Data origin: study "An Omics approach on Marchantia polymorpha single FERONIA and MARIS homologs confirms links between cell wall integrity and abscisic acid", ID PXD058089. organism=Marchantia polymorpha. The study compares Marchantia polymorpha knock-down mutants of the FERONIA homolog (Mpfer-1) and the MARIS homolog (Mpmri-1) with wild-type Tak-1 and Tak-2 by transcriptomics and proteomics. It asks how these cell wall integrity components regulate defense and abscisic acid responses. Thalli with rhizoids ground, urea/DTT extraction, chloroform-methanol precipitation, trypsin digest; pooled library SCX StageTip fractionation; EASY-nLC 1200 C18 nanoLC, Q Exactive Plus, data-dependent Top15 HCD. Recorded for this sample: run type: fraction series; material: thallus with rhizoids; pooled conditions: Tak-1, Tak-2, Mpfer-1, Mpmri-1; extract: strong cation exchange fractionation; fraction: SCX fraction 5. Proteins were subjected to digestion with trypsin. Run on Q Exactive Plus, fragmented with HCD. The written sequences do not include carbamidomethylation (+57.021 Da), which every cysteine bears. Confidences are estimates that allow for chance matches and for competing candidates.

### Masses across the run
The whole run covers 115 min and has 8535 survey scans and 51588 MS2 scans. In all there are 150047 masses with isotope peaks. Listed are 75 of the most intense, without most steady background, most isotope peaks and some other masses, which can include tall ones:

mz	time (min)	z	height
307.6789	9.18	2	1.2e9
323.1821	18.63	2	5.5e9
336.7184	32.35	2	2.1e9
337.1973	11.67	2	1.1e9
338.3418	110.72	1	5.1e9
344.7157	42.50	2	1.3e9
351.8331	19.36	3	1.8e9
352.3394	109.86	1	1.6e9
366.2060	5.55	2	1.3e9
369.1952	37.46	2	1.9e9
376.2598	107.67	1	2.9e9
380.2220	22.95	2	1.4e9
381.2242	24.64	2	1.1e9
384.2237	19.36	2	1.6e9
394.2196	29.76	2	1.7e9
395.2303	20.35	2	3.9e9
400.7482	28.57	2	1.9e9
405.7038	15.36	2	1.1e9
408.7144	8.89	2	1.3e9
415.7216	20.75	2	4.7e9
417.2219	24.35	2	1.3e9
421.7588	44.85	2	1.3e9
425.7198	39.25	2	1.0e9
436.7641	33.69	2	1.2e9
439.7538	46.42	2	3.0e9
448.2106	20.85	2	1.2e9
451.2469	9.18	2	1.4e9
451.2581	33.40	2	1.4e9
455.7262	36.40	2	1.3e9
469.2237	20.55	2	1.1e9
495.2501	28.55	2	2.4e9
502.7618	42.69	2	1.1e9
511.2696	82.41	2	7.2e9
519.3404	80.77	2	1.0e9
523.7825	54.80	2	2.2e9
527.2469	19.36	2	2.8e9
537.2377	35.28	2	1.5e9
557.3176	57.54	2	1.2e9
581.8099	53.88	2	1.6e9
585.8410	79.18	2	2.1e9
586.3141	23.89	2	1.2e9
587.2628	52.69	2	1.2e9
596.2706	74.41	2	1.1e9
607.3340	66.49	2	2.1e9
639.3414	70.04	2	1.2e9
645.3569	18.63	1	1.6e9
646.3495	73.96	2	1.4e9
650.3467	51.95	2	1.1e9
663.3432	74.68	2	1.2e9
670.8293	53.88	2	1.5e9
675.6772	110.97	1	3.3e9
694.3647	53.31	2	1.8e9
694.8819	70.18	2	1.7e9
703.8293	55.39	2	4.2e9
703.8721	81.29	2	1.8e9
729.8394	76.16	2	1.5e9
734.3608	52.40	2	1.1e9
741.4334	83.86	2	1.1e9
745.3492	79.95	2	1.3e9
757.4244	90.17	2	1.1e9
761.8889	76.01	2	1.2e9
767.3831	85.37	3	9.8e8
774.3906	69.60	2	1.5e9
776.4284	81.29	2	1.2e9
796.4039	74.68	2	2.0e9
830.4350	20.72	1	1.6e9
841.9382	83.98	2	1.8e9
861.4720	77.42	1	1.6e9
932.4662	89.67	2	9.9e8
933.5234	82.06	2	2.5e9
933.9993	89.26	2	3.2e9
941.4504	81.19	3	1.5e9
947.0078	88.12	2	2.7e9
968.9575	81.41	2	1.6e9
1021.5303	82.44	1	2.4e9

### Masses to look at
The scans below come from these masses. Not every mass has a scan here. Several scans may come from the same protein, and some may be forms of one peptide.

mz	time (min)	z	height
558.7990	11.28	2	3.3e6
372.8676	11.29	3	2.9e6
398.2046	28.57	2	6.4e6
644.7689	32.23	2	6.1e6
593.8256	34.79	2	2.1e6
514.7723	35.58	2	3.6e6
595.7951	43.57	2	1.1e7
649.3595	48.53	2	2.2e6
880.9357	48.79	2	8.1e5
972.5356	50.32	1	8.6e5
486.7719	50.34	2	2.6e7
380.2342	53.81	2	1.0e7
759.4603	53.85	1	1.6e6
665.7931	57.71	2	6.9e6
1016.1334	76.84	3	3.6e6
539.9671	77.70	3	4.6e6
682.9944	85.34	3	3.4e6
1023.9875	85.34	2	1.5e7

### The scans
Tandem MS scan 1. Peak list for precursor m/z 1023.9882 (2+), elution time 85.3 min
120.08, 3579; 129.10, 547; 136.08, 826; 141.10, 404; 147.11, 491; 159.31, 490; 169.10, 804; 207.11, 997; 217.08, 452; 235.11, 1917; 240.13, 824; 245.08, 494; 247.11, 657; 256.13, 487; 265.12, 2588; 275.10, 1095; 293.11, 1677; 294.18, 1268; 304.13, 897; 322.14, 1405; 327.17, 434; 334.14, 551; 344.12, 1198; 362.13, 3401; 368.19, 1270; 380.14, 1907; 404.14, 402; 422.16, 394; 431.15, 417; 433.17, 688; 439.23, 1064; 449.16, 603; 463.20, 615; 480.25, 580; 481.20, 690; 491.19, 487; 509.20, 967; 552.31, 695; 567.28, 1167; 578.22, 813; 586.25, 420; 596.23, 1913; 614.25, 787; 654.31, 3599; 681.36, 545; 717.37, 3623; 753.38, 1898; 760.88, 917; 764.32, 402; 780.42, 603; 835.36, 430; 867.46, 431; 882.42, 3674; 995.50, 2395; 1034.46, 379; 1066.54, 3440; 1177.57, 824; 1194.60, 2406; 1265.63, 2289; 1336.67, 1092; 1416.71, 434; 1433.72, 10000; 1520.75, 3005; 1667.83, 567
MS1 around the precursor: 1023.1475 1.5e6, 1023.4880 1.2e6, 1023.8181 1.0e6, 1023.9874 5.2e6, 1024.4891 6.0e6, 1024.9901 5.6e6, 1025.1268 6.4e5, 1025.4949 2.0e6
Best match: EYSFSPAAQAIEVSSGEFK
Conf.: 0.99
Close rivals: none in contention
From: Uncharacterized protein (AXG93_1200s1620, A0A176WJA1)
Identified fragments:
147.11,y(1)+
294.18,y(2)+
480.25,y(4)+
567.28,y(5)+
654.31,y(6)+
753.38,y(7)+
882.42,y(8)+
995.50,y(9)+
1066.54,y(10)+
1194.60,y(11)+
1265.63,y(12)+
1336.67,y(13)+
1433.72,y(14)+
717.37,y(14)++
1520.75,y(15)+
760.88,y(15)++
1667.83,y(16)+
293.11,b(2)+
380.14,b(3)+
614.25,b(5)+
129.10,y(1)-H2O+
1177.57,y(11)-NH3+
275.10,b(2)-H2O+
362.13,b(3)-H2O+
509.20,b(4)-H2O+
596.23,b(5)-H2O+
764.32,b(7)-H2O+
835.36,b(8)-H2O+
1034.46,b(10)-H2O+
265.12,a(2)+
586.25,a(5)+
141.10,int PA-CO
169.10,int PA
207.11,int SF-CO
235.11,int SF
240.13,int PAA
256.13,int SPA
304.13,int SFS-H2O
322.14,int SFS
327.17,int SPAA
334.14,int GEF
368.19,int PAAQ
439.23,int PAAQA
552.31,int PAAQAI
120.08,imm(F)
136.08,imm(Y)

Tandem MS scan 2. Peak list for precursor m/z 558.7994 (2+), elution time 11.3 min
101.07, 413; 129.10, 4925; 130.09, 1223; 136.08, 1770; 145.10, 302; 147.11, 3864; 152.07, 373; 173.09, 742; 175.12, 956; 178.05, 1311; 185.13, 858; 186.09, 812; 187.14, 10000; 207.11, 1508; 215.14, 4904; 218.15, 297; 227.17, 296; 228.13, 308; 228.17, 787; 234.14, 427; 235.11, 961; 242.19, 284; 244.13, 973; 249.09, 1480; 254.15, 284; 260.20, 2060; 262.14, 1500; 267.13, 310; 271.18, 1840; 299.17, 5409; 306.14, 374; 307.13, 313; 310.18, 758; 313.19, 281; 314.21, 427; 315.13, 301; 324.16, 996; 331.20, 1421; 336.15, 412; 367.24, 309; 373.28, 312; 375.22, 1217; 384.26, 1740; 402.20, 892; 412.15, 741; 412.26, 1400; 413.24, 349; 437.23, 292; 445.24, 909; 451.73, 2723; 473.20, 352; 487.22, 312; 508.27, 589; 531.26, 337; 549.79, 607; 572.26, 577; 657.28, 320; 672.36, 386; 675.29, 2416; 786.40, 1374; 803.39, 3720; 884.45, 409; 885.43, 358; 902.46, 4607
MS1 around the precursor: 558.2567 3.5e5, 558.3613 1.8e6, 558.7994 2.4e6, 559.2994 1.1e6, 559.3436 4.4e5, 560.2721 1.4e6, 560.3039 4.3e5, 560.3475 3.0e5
Best match: TIVKDDNPSK
Conf.: 0.99
Close rivals: none in contention
From: Uncharacterized protein (AXG93_1200s1620, A0A176WJA1)
Identified fragments:
147.11,y(1)+
234.14,y(2)+
331.20,y(3)+
445.24,y(4)+
675.29,y(6)+
803.39,y(7)+
402.20,y(7)++
902.46,y(8)+
451.73,y(8)++
508.27,y(9)++
215.14,b(2)+
314.21,b(3)+
672.36,b(6)+
786.40,b(7)+
129.10,y(1)-H2O+
130.09,y(1)-NH3+
313.19,y(3)-H2O+
657.28,y(6)-H2O+
884.45,y(8)-H2O+
885.43,y(8)-NH3+
187.14,a(2)+
549.79,prec-H2O++
228.17,int VK
244.13,int KD
473.20,int KDDN

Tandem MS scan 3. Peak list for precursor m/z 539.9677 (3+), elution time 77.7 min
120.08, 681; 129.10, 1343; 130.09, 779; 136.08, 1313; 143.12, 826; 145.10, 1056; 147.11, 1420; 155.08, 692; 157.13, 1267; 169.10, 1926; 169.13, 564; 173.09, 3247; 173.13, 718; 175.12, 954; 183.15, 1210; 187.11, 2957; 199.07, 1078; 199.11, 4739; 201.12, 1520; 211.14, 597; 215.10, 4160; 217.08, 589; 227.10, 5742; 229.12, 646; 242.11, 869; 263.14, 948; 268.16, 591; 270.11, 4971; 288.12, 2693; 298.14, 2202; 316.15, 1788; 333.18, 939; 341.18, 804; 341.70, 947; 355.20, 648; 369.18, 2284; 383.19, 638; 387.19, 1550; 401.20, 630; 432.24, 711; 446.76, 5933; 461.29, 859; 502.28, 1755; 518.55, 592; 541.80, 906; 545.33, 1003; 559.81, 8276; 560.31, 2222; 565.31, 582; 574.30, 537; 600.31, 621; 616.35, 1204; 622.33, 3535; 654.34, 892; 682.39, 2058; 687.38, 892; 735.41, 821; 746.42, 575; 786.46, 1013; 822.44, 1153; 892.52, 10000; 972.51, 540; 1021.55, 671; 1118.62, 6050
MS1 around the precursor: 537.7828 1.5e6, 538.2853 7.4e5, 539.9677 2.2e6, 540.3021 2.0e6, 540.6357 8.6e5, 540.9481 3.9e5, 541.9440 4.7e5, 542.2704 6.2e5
Best match: VDTAIPEPLHLVGEK
Conf.: 0.99
Close rivals: none in contention
From: Uncharacterized protein (AXG93_1200s1620, A0A176WJA1)
Identified fragments:
147.11,y(1)+
333.18,y(3)+
432.24,y(4)+
545.33,y(5)+
682.39,y(6)+
341.70,y(6)++
892.52,y(8)+
446.76,y(8)++
1118.62,y(10)+
559.81,y(10)++
616.35,y(11)++
215.10,b(2)+
316.15,b(3)+
387.19,b(4)+
129.10,y(1)-H2O+
130.09,y(1)-NH3+
502.28,y(9)-H2O++
298.14,b(3)-H2O+
369.18,b(4)-H2O+
187.11,a(2)+
145.10,int TA-CO
155.08,int TA-H2O
173.09,int TA
183.15,int IP-CO
199.07,int DT-H2O
199.11,int PE-CO
211.14,int IP
217.08,int DT
227.10,int PE
270.11,int DTA-H2O
288.12,int DTA
401.20,int DTAI
461.29,int PLHL
574.30,int PEPLH
687.38,int PEPLHL

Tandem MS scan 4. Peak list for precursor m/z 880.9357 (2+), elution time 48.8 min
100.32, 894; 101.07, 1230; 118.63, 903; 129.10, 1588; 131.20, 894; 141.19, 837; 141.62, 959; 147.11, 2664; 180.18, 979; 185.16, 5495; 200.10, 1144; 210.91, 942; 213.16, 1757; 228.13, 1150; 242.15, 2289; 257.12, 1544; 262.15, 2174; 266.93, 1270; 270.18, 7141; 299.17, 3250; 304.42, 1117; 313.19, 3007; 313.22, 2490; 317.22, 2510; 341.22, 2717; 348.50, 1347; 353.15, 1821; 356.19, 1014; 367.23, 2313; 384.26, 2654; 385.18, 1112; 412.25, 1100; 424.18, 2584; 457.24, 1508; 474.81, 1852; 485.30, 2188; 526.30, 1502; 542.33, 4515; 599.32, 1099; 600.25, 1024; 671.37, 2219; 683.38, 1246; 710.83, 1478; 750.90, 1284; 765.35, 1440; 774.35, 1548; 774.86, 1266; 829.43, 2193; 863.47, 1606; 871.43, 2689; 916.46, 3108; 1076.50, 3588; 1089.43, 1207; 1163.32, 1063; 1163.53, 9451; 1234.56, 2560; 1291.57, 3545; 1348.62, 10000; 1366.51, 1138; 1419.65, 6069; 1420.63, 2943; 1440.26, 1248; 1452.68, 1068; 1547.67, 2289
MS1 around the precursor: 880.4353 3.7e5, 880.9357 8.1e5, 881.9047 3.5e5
Best match: VLGAAGGASCSGTEGPAGIK isolated at M+1
Conf.: 0.99
Close rivals: none in contention
From: Uncharacterized protein (AXG93_1200s1620, A0A176WJA1)
Identified fragments:
147.11,y(1)+
317.22,y(3)+
485.30,y(5)+
542.33,y(6)+
671.37,y(7)+
829.43,y(9)+
916.46,y(10)+
1076.50,y(11)+
1163.53,y(12)+
1234.56,y(13)+
1291.57,y(14)+
1348.62,y(15)+
1419.65,y(16)+
774.35,y(18)++
213.16,b(2)+
270.18,b(3)+
341.22,b(4)+
412.25,b(5)+
526.30,b(7)+
129.10,y(1)-H2O+
765.35,y(18)-H2O++
185.16,a(2)+
313.22,a(4)+
384.26,a(5)+
871.43,prec-H2O++
200.10,int GAA
242.15,int LGA
257.12,int GAAG
313.19,int LGAA

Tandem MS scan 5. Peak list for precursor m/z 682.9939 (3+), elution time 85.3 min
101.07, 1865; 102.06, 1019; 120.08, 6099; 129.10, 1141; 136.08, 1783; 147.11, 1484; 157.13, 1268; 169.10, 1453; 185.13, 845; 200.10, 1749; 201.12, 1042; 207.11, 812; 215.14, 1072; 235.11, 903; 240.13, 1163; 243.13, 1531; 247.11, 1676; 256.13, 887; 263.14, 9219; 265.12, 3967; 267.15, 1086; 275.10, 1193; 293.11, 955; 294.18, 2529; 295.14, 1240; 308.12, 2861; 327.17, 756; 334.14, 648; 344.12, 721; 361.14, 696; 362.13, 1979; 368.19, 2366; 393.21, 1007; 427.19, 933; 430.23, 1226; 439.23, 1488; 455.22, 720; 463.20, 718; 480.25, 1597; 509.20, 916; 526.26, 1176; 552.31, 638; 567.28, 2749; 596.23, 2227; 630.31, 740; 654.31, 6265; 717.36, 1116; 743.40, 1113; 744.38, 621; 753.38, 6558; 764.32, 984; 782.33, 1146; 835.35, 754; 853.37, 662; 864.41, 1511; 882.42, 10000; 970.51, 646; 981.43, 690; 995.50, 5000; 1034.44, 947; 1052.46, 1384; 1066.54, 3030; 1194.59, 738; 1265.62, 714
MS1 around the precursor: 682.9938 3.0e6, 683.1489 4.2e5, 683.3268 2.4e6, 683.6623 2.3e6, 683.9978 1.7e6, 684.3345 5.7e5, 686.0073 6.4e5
Same neutral mass as scan 1, at another charge and at about the same time. Shared peaks include scan 1's y(6)+, y(7)+, y(8)+, y(9)+, y(10)+, y(11)+, y(12)+ and y(14)++.
Best match: EYSFSPAAQAIEVSSGEFK
Conf.: 0.99
Close rivals: none in contention
From: Uncharacterized protein (AXG93_1200s1620, A0A176WJA1)
Identified fragments:
147.11,y(1)+
294.18,y(2)+
480.25,y(4)+
567.28,y(5)+
654.31,y(6)+
753.38,y(7)+
882.42,y(8)+
995.50,y(9)+
1066.54,y(10)+
1194.59,y(11)+
1265.62,y(12)+
717.36,y(14)++
293.11,b(2)+
782.33,b(7)+
853.37,b(8)+
981.43,b(9)+
1052.46,b(10)+
129.10,y(1)-H2O+
368.19,y(7)-H2O++
864.41,y(8)-H2O+
275.10,b(2)-H2O+
362.13,b(3)-H2O+
509.20,b(4)-H2O+
596.23,b(5)-H2O+
764.32,b(7)-H2O+
835.35,b(8)-H2O+
1034.44,b(10)-H2O+
102.06,a(1)+
265.12,a(2)+
157.13,int AI-CO
169.10,int PA
185.13,int AI
200.10,int AQ
207.11,int SF-CO
215.14,int IE-CO
235.11,int SF
240.13,int PAA
243.13,int IE
256.13,int SPA
327.17,int SPAA
334.14,int GEF
361.14,int SSGE
439.23,int PAAQA
552.31,int PAAQAI
101.07,imm(Q)
120.08,imm(F)
136.08,imm(Y)

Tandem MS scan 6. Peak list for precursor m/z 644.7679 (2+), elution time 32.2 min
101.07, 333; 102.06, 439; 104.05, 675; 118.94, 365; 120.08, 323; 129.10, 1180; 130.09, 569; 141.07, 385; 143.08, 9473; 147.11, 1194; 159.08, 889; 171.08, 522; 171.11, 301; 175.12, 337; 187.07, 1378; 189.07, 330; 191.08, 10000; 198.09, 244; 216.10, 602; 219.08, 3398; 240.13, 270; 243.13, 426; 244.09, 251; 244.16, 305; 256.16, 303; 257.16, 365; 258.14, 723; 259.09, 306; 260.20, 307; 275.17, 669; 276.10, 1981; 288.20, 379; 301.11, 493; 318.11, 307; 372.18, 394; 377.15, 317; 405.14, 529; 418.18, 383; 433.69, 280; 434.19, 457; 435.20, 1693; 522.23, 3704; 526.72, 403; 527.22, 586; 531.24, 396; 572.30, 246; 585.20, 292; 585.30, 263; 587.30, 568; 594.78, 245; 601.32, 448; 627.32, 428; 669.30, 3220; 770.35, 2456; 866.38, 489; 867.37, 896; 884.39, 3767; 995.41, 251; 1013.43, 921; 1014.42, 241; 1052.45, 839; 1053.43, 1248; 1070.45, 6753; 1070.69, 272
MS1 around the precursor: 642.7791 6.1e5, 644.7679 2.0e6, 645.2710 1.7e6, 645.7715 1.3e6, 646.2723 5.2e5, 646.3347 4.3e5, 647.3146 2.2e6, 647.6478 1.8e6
Best match: SMGENTFSCQK
Conf.: 0.99
Close rivals: none in contention
From: Uncharacterized protein (AXG93_1200s1620, A0A176WJA1)
Identified fragments:
147.11,y(1)+
275.17,y(2)+
435.20,y(3)+
522.23,y(4)+
669.30,y(5)+
770.35,y(6)+
884.39,y(7)+
1013.43,y(8)+
1070.45,y(9)+
219.08,b(2)+
276.10,b(3)+
405.14,b(4)+
129.10,y(1)-H2O+
130.09,y(1)-NH3+
257.16,y(2)-H2O+
258.14,y(2)-NH3+
418.18,y(3)-NH3+
866.38,y(7)-H2O+
867.37,y(7)-NH3+
433.69,y(7)-H2O++
434.19,y(7)-NH3++
1052.45,y(9)-H2O+
1053.43,y(9)-NH3+
526.72,y(9)-H2O++
527.22,y(9)-NH3++
191.08,a(2)+
377.15,a(4)+
159.08,int GE-CO
187.07,int GE
189.07,int MG
198.09,int NT-H2O
216.10,int NT
244.09,int EN
301.11,int GEN
318.11,int MGE
101.07,imm(Q)
102.06,imm(E)
104.05,imm(M)
120.08,imm(F)

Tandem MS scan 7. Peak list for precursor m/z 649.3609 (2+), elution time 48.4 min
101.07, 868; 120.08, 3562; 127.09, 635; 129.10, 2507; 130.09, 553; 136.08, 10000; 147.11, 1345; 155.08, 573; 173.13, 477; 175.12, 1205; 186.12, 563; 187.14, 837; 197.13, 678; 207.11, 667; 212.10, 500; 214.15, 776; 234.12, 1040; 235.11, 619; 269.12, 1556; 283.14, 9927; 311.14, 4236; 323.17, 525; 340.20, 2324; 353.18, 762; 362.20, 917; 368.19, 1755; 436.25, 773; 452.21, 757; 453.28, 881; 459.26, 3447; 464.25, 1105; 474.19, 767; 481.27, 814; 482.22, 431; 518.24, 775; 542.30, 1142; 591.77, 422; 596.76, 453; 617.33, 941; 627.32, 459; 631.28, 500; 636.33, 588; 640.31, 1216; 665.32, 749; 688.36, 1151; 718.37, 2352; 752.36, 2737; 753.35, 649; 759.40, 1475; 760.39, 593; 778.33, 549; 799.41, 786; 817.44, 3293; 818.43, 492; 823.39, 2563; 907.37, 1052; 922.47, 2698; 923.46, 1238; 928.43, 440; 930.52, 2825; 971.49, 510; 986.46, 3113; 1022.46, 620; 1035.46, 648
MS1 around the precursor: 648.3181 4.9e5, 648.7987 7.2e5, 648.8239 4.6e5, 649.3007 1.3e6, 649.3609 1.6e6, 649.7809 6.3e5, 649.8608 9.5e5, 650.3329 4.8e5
Best match: GPNVLVTGTPGTGK
Conf.: 0.99
Close rivals: none in contention
From: Adenylate kinase isoenzyme 6 homolog (AXG93_411s1310, A0A176VIG8)
Identified fragments:
147.11,y(1)+
362.20,y(4)+
459.26,y(5)+
617.33,y(7)+
718.37,y(8)+
817.44,y(9)+
930.52,y(10)+
155.08,b(2)+
269.12,b(3)+
368.19,b(4)+
481.27,b(5)+
129.10,y(1)-H2O+
130.09,y(1)-NH3+
186.12,y(2)-H2O+
464.25,b(5)-NH3+
127.09,a(2)+
340.20,a(4)+
453.28,a(5)+

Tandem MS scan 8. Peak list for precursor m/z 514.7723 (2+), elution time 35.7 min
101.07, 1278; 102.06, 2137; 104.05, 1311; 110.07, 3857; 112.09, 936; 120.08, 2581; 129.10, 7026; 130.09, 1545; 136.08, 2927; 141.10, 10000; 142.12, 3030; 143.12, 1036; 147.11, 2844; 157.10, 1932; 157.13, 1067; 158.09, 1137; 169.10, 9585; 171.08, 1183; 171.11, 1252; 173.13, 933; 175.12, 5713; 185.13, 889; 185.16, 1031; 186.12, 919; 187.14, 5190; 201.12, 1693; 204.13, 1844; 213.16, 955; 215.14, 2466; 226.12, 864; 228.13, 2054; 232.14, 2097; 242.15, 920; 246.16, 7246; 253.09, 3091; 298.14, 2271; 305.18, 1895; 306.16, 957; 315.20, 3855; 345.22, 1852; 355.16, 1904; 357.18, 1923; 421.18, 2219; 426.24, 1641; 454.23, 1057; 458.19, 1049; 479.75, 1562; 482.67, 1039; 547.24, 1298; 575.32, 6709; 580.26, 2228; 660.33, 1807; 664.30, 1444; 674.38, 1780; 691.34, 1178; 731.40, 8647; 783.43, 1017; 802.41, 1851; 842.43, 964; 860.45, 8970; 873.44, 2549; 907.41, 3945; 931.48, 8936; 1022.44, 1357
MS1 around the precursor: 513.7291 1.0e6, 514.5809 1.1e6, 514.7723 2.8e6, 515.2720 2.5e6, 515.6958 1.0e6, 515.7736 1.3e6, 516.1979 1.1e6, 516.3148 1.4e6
Best match: PAEGVSLEAR
Conf.: 0.99
Close rivals: none in contention
From: Uncharacterized protein (AXG93_1200s1620, A0A176WJA1)
Identified fragments:
175.12,y(1)+
246.16,y(2)+
575.32,y(5)+
674.38,y(6)+
731.40,y(7)+
860.45,y(8)+
931.48,y(9)+
169.10,b(2)+
298.14,b(3)+
355.16,b(4)+
454.23,b(5)+
158.09,y(1)-NH3+
842.43,y(8)-H2O+
141.10,a(2)+
426.24,a(5)+
129.10,int GV-CO
157.10,int GV
173.13,int SL-CO
201.12,int SL
357.18,int AEGV
102.06,imm(E)
112.09,imm(R-NH3)

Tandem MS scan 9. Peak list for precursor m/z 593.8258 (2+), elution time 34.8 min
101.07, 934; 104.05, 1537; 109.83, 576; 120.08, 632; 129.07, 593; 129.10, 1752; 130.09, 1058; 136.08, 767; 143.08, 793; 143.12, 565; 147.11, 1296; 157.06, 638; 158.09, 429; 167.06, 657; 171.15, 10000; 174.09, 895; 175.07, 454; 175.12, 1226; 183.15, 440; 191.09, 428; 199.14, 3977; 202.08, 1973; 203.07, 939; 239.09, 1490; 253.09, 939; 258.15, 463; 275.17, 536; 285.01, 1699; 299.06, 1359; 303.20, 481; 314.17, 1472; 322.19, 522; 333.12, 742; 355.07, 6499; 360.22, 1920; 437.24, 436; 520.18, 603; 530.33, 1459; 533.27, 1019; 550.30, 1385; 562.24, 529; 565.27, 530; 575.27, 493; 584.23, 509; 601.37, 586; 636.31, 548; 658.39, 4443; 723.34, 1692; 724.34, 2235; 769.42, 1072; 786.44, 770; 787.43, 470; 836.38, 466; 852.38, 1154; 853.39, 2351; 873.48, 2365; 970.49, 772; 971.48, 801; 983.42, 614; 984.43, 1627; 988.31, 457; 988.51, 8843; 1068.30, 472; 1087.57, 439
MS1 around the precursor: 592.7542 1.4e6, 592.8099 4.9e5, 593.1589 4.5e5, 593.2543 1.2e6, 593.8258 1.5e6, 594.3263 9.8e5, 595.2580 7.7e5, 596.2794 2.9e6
Best match: VVDSQGAGIGGVK
Conf.: 0.99
Close rivals: none in contention
From: Uncharacterized protein (AXG93_1200s1620, A0A176WJA1)
Identified fragments:
147.11,y(1)+
303.20,y(3)+
360.22,y(4)+
530.33,y(6)+
601.37,y(7)+
658.39,y(8)+
786.44,y(9)+
873.48,y(10)+
437.24,y(10)++
988.51,y(11)+
1087.57,y(12)+
199.14,b(2)+
314.17,b(3)+
129.10,y(1)-H2O+
130.09,y(1)-NH3+
769.42,y(9)-NH3+
970.49,y(11)-H2O+
971.48,y(11)-NH3+
171.15,a(2)+
129.07,int GA
175.07,int DS-CO
203.07,int DS
101.07,imm(Q)
Likely co-fragmented peptide: NSMESANEFR [z=2] - y(1)+ 175.12, b(2)+ 202.08, y(2)+ 322.19, b(3)+ 333.12, y(4)+ 565.27, y(5)+ 636.31, y(6)+ 723.34, y(7)+ 852.38, y(8)+ 983.42

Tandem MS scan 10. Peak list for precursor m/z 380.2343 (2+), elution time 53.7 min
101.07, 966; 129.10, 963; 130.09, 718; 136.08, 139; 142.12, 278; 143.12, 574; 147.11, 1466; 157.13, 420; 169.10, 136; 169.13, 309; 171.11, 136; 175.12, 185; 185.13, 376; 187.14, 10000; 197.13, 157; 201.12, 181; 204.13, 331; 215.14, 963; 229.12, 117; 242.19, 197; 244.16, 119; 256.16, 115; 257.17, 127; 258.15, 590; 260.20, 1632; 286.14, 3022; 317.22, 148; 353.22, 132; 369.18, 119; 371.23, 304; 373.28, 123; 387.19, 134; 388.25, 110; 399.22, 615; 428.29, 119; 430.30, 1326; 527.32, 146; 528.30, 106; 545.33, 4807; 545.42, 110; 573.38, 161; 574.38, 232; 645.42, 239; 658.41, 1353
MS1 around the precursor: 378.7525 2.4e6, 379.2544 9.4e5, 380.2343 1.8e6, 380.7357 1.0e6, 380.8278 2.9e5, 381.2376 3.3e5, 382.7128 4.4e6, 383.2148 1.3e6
Best match: TLDGLIK
Conf.: 0.99
Close rivals: none in contention
From: Uncharacterized protein (AXG93_1200s1620, A0A176WJA1)
Identified fragments:
147.11,y(1)+
260.20,y(2)+
373.28,y(3)+
430.30,y(4)+
545.33,y(5)+
658.41,y(6)+
215.14,b(2)+
387.19,b(4)+
129.10,y(1)-H2O+
130.09,y(1)-NH3+
242.19,y(2)-H2O+
527.32,y(5)-H2O+
528.30,y(5)-NH3+
197.13,b(2)-H2O+
369.18,b(4)-H2O+
187.14,a(2)+
371.23,prec-H2O++
143.12,int GL-CO
171.11,int GL
201.12,int LD-CO
229.12,int LD
286.14,int LDG
399.22,int LDGL

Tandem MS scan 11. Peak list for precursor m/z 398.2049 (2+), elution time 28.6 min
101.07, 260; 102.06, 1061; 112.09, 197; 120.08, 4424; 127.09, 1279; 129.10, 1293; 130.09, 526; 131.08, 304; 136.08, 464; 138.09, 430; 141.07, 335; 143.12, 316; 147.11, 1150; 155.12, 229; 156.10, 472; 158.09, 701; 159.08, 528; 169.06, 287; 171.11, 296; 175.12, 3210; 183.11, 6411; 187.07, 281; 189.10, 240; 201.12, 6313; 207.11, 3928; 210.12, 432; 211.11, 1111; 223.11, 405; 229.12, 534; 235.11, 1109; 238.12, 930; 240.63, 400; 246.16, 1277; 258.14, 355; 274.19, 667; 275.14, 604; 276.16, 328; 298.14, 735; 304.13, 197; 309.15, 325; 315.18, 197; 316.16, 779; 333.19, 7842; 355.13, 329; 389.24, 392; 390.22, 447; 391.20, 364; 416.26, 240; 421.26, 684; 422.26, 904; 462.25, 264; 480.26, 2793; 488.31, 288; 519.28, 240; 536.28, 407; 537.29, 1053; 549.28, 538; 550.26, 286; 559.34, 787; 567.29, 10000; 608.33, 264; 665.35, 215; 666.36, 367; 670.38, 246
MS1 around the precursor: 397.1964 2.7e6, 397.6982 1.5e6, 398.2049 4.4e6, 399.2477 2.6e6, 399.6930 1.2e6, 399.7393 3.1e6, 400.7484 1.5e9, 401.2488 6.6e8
Best match: EVSFSAR
Conf.: 0.99
Close rivals: none in contention
From: Uncharacterized protein (AXG93_1200s1620, A0A176WJA1)
Identified fragments:
175.12,y(1)+
246.16,y(2)+
333.19,y(3)+
480.26,y(4)+
240.63,y(4)++
567.29,y(5)+
666.36,y(6)+
229.12,b(2)+
158.09,y(1)-NH3+
315.18,y(3)-H2O+
316.16,y(3)-NH3+
462.25,y(4)-H2O+
549.28,y(5)-H2O+
550.26,y(5)-NH3+
275.14,y(5)-H2O++
211.11,b(2)-H2O+
298.14,b(3)-H2O+
102.06,a(1)+
201.12,a(2)+
131.08,int SA-CO
141.07,int SA-H2O
159.08,int SA
207.11,int SF-CO
235.11,int SF
112.09,imm(R-NH3)
120.08,imm(F)

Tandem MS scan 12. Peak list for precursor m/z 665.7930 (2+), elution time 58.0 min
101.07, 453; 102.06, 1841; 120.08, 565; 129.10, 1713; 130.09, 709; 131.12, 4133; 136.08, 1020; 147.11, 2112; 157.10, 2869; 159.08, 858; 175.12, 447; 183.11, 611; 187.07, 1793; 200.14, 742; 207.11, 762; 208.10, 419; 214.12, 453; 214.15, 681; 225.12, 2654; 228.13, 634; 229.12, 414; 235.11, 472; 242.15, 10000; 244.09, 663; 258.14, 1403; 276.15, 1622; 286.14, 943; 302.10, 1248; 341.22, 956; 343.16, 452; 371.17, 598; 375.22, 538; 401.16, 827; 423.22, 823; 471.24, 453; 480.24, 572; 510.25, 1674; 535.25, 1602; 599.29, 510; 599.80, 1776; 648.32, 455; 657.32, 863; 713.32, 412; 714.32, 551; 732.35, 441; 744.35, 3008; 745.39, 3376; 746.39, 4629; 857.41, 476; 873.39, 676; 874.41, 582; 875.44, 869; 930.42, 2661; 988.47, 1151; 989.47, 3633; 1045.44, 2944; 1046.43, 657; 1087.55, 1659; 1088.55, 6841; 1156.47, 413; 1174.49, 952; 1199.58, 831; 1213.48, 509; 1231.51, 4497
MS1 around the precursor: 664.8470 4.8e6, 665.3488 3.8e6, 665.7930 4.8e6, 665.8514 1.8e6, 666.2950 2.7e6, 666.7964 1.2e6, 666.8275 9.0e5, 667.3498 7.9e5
Best match: VGEDGESFSFEK
Conf.: 0.99
Close rivals: none in contention
From: Uncharacterized protein (AXG93_1200s1620, A0A176WJA1)
Identified fragments:
147.11,y(1)+
276.15,y(2)+
423.22,y(3)+
510.25,y(4)+
657.32,y(5)+
744.35,y(6)+
873.39,y(7)+
930.42,y(8)+
1045.44,y(9)+
1174.49,y(10)+
1231.51,y(11)+
157.10,b(2)+
286.14,b(3)+
401.16,b(4)+
130.09,y(1)-NH3+
1156.47,y(10)-H2O+
129.10,a(2)+
258.14,a(3)+
302.10,int GED
102.06,imm(E)
120.08,imm(F)

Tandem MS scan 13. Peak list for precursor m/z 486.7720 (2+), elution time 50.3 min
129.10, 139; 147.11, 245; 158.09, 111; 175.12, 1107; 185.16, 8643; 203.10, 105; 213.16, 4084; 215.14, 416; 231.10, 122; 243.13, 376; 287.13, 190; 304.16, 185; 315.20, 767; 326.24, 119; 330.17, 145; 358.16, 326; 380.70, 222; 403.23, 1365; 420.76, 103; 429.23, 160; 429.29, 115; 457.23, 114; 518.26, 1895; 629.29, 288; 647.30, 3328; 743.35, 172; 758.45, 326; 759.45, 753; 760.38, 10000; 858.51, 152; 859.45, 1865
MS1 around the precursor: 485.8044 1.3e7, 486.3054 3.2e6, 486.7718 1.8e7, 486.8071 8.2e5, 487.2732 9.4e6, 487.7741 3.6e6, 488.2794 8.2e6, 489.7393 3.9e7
Best match: IVIEDVER
Conf.: 0.99
Close rivals: none in contention
From: Uncharacterized protein (AXG93_1200s1620, A0A176WJA1)
Identified fragments:
175.12,y(1)+
304.16,y(2)+
403.23,y(3)+
518.26,y(4)+
647.30,y(5)+
760.38,y(6)+
380.70,y(6)++
859.45,y(7)+
213.16,b(2)+
326.24,b(3)+
158.09,y(1)-NH3+
287.13,y(2)-NH3+
629.29,y(5)-H2O+
743.35,y(6)-NH3+
185.16,a(2)+
215.14,int IE-CO
243.13,int IE
358.16,int IED
457.23,int VIED

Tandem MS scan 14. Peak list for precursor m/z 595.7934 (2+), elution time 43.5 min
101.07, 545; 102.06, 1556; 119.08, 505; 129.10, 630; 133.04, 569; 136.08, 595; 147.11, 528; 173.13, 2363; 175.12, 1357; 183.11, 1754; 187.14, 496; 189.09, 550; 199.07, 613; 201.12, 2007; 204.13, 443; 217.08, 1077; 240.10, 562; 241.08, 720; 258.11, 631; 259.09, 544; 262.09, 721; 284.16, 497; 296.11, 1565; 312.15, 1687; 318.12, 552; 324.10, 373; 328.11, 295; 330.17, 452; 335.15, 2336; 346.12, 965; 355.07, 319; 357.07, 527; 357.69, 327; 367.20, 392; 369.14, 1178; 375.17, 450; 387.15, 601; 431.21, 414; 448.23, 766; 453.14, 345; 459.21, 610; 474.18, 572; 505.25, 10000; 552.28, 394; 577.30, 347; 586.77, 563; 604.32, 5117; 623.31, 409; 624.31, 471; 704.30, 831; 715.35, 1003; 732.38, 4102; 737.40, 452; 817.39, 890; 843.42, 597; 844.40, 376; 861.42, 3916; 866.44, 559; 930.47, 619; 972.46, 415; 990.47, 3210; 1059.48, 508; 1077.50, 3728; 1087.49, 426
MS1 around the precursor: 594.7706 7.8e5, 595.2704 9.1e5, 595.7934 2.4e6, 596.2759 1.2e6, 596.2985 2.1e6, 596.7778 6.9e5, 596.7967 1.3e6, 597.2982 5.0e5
Best match: LSEEQVGICR
Conf.: 0.99
Close rivals: none in contention
From: protein-tyrosine-phosphatase (Mp_6g05440, A0AAF6BNT2)
Identified fragments:
175.12,y(1)+
335.15,y(2)+
448.23,y(3)+
505.25,y(4)+
604.32,y(5)+
732.38,y(6)+
861.42,y(7)+
431.21,y(7)++
990.47,y(8)+
1077.50,y(9)+
201.12,b(2)+
330.17,b(3)+
459.21,b(4)+
318.12,y(2)-NH3+
715.35,y(6)-NH3+
843.42,y(7)-H2O+
844.40,y(7)-NH3+
972.46,y(8)-H2O+
1059.48,y(9)-H2O+
183.11,b(2)-H2O+
312.15,b(3)-H2O+
173.13,a(2)+
189.09,int SE-CO
199.07,int SE-H2O
217.08,int SE
240.10,int EQ-H2O
241.08,int EE-H2O
258.11,int EQ
259.09,int EE
328.11,int SEE-H2O
346.12,int SEE
369.14,int EEQ-H2O
387.15,int EEQ
474.18,int SEEQ
101.07,imm(Q)
102.06,imm(E)
133.04,imm(C(cam))

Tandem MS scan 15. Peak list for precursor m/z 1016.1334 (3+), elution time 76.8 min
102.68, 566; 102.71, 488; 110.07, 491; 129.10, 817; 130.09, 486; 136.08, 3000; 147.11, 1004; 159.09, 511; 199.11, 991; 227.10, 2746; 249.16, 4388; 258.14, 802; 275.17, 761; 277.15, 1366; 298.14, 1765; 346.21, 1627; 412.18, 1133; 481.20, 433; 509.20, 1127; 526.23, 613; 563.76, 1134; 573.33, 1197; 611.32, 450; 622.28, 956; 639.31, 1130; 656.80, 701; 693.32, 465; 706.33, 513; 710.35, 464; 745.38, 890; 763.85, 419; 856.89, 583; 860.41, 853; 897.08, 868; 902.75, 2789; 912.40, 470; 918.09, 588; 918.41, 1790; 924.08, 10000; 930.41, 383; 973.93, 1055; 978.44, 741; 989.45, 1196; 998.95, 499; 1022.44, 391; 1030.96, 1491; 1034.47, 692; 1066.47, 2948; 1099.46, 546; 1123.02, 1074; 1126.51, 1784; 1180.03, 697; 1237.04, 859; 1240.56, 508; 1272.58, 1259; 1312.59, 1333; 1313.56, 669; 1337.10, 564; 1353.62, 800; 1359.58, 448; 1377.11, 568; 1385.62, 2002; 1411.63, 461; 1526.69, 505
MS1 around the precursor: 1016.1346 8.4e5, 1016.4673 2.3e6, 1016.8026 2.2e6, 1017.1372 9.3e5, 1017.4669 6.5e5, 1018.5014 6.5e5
Best match: LYPEANNLANSM[+15.9949]SVDVWHEDGDQVAQK
Conf.: 0.99
Close rivals: none in contention
From: Uncharacterized protein (AXG93_1200s1620, A0A176WJA1)
Identified fragments:
147.11,y(1)+
275.17,y(2)+
346.21,y(3)+
573.33,y(5)+
745.38,y(7)+
860.41,y(8)+
989.45,y(9)+
1126.51,y(10)+
563.76,y(10)++
1312.59,y(11)+
656.80,y(11)++
1411.63,y(12)+
706.33,y(12)++
1526.69,y(13)+
763.85,y(13)++
856.89,y(15)++
930.41,y(16)++
973.93,y(17)++
1030.96,y(18)++
1066.47,y(19)++
1123.02,y(20)++
1237.04,y(22)++
1272.58,y(23)++
1337.10,y(24)++
1385.62,y(25)++
924.08,y(25)+++
978.44,y(26)+++
277.15,b(2)+
1180.03,b(21)++
129.10,y(1)-H2O+
130.09,y(1)-NH3+
258.14,y(2)-NH3+
998.95,y(18)-CH4SO++
1022.44,y(18)-NH3++
1034.47,y(19)-CH4SO++
1353.62,y(25)-CH4SO++
1377.11,y(25)-NH3++
249.16,a(2)+
199.11,int PE-CO
227.10,int PE
298.14,int PEA
412.18,int PEAN
526.23,int PEANN
639.31,int PEANNL
110.07,imm(H)
136.08,imm(Y)
159.09,imm(W)

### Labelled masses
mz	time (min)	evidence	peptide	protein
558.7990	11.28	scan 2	TIVKDDNPSK	Uncharacterized protein (A0A176WJA1)
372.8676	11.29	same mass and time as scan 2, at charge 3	TIVKDDNPSK	Uncharacterized protein (A0A176WJA1)
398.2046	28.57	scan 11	EVSFSAR	Uncharacterized protein (A0A176WJA1)
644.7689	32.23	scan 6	SMGENTFSCQK	Uncharacterized protein (A0A176WJA1)
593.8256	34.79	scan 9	VVDSQGAGIGGVK	Uncharacterized protein (A0A176WJA1)
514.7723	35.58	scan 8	PAEGVSLEAR	Uncharacterized protein (A0A176WJA1)
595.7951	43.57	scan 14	LSEEQVGICR	protein-tyrosine-phosphatase (A0AAF6BNT2)
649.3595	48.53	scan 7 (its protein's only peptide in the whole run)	GPNVLVTGTPGTGK	Adenylate kinase isoenzyme 6 homolog (A0A176VIG8) (rests on one peptide)
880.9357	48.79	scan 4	VLGAAGGASCSGTEGPAGIK isolated at M+1	Uncharacterized protein (A0A176WJA1)
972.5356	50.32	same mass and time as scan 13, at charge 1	IVIEDVER	Uncharacterized protein (A0A176WJA1)
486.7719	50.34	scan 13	IVIEDVER	Uncharacterized protein (A0A176WJA1)
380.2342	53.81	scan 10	TLDGLIK	Uncharacterized protein (A0A176WJA1)
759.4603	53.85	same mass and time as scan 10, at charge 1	TLDGLIK	Uncharacterized protein (A0A176WJA1)
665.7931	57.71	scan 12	VGEDGESFSFEK	Uncharacterized protein (A0A176WJA1)
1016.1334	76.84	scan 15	LYPEANNLANSM[+15.9949]SVDVWHEDGDQVAQK	Uncharacterized protein (A0A176WJA1)
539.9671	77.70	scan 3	VDTAIPEPLHLVGEK	Uncharacterized protein (A0A176WJA1)
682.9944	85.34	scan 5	EYSFSPAAQAIEVSSGEFK	Uncharacterized protein (A0A176WJA1)
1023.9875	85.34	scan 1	EYSFSPAAQAIEVSSGEFK	Uncharacterized protein (A0A176WJA1)

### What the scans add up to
- Scans 1, 2, 3, 4, 5, 6, 8, 9, 10, 11, 12, 13 and 15: 12 peptides of Uncharacterized protein (AXG93_1200s1620, A0A176WJA1). These scans cover residues 65-71, 137-156, 339-359, 543-554, 664-678, 691-717, 866-876, 982-1007, 1024-1033 and 1065-1074 of its 1266 residues.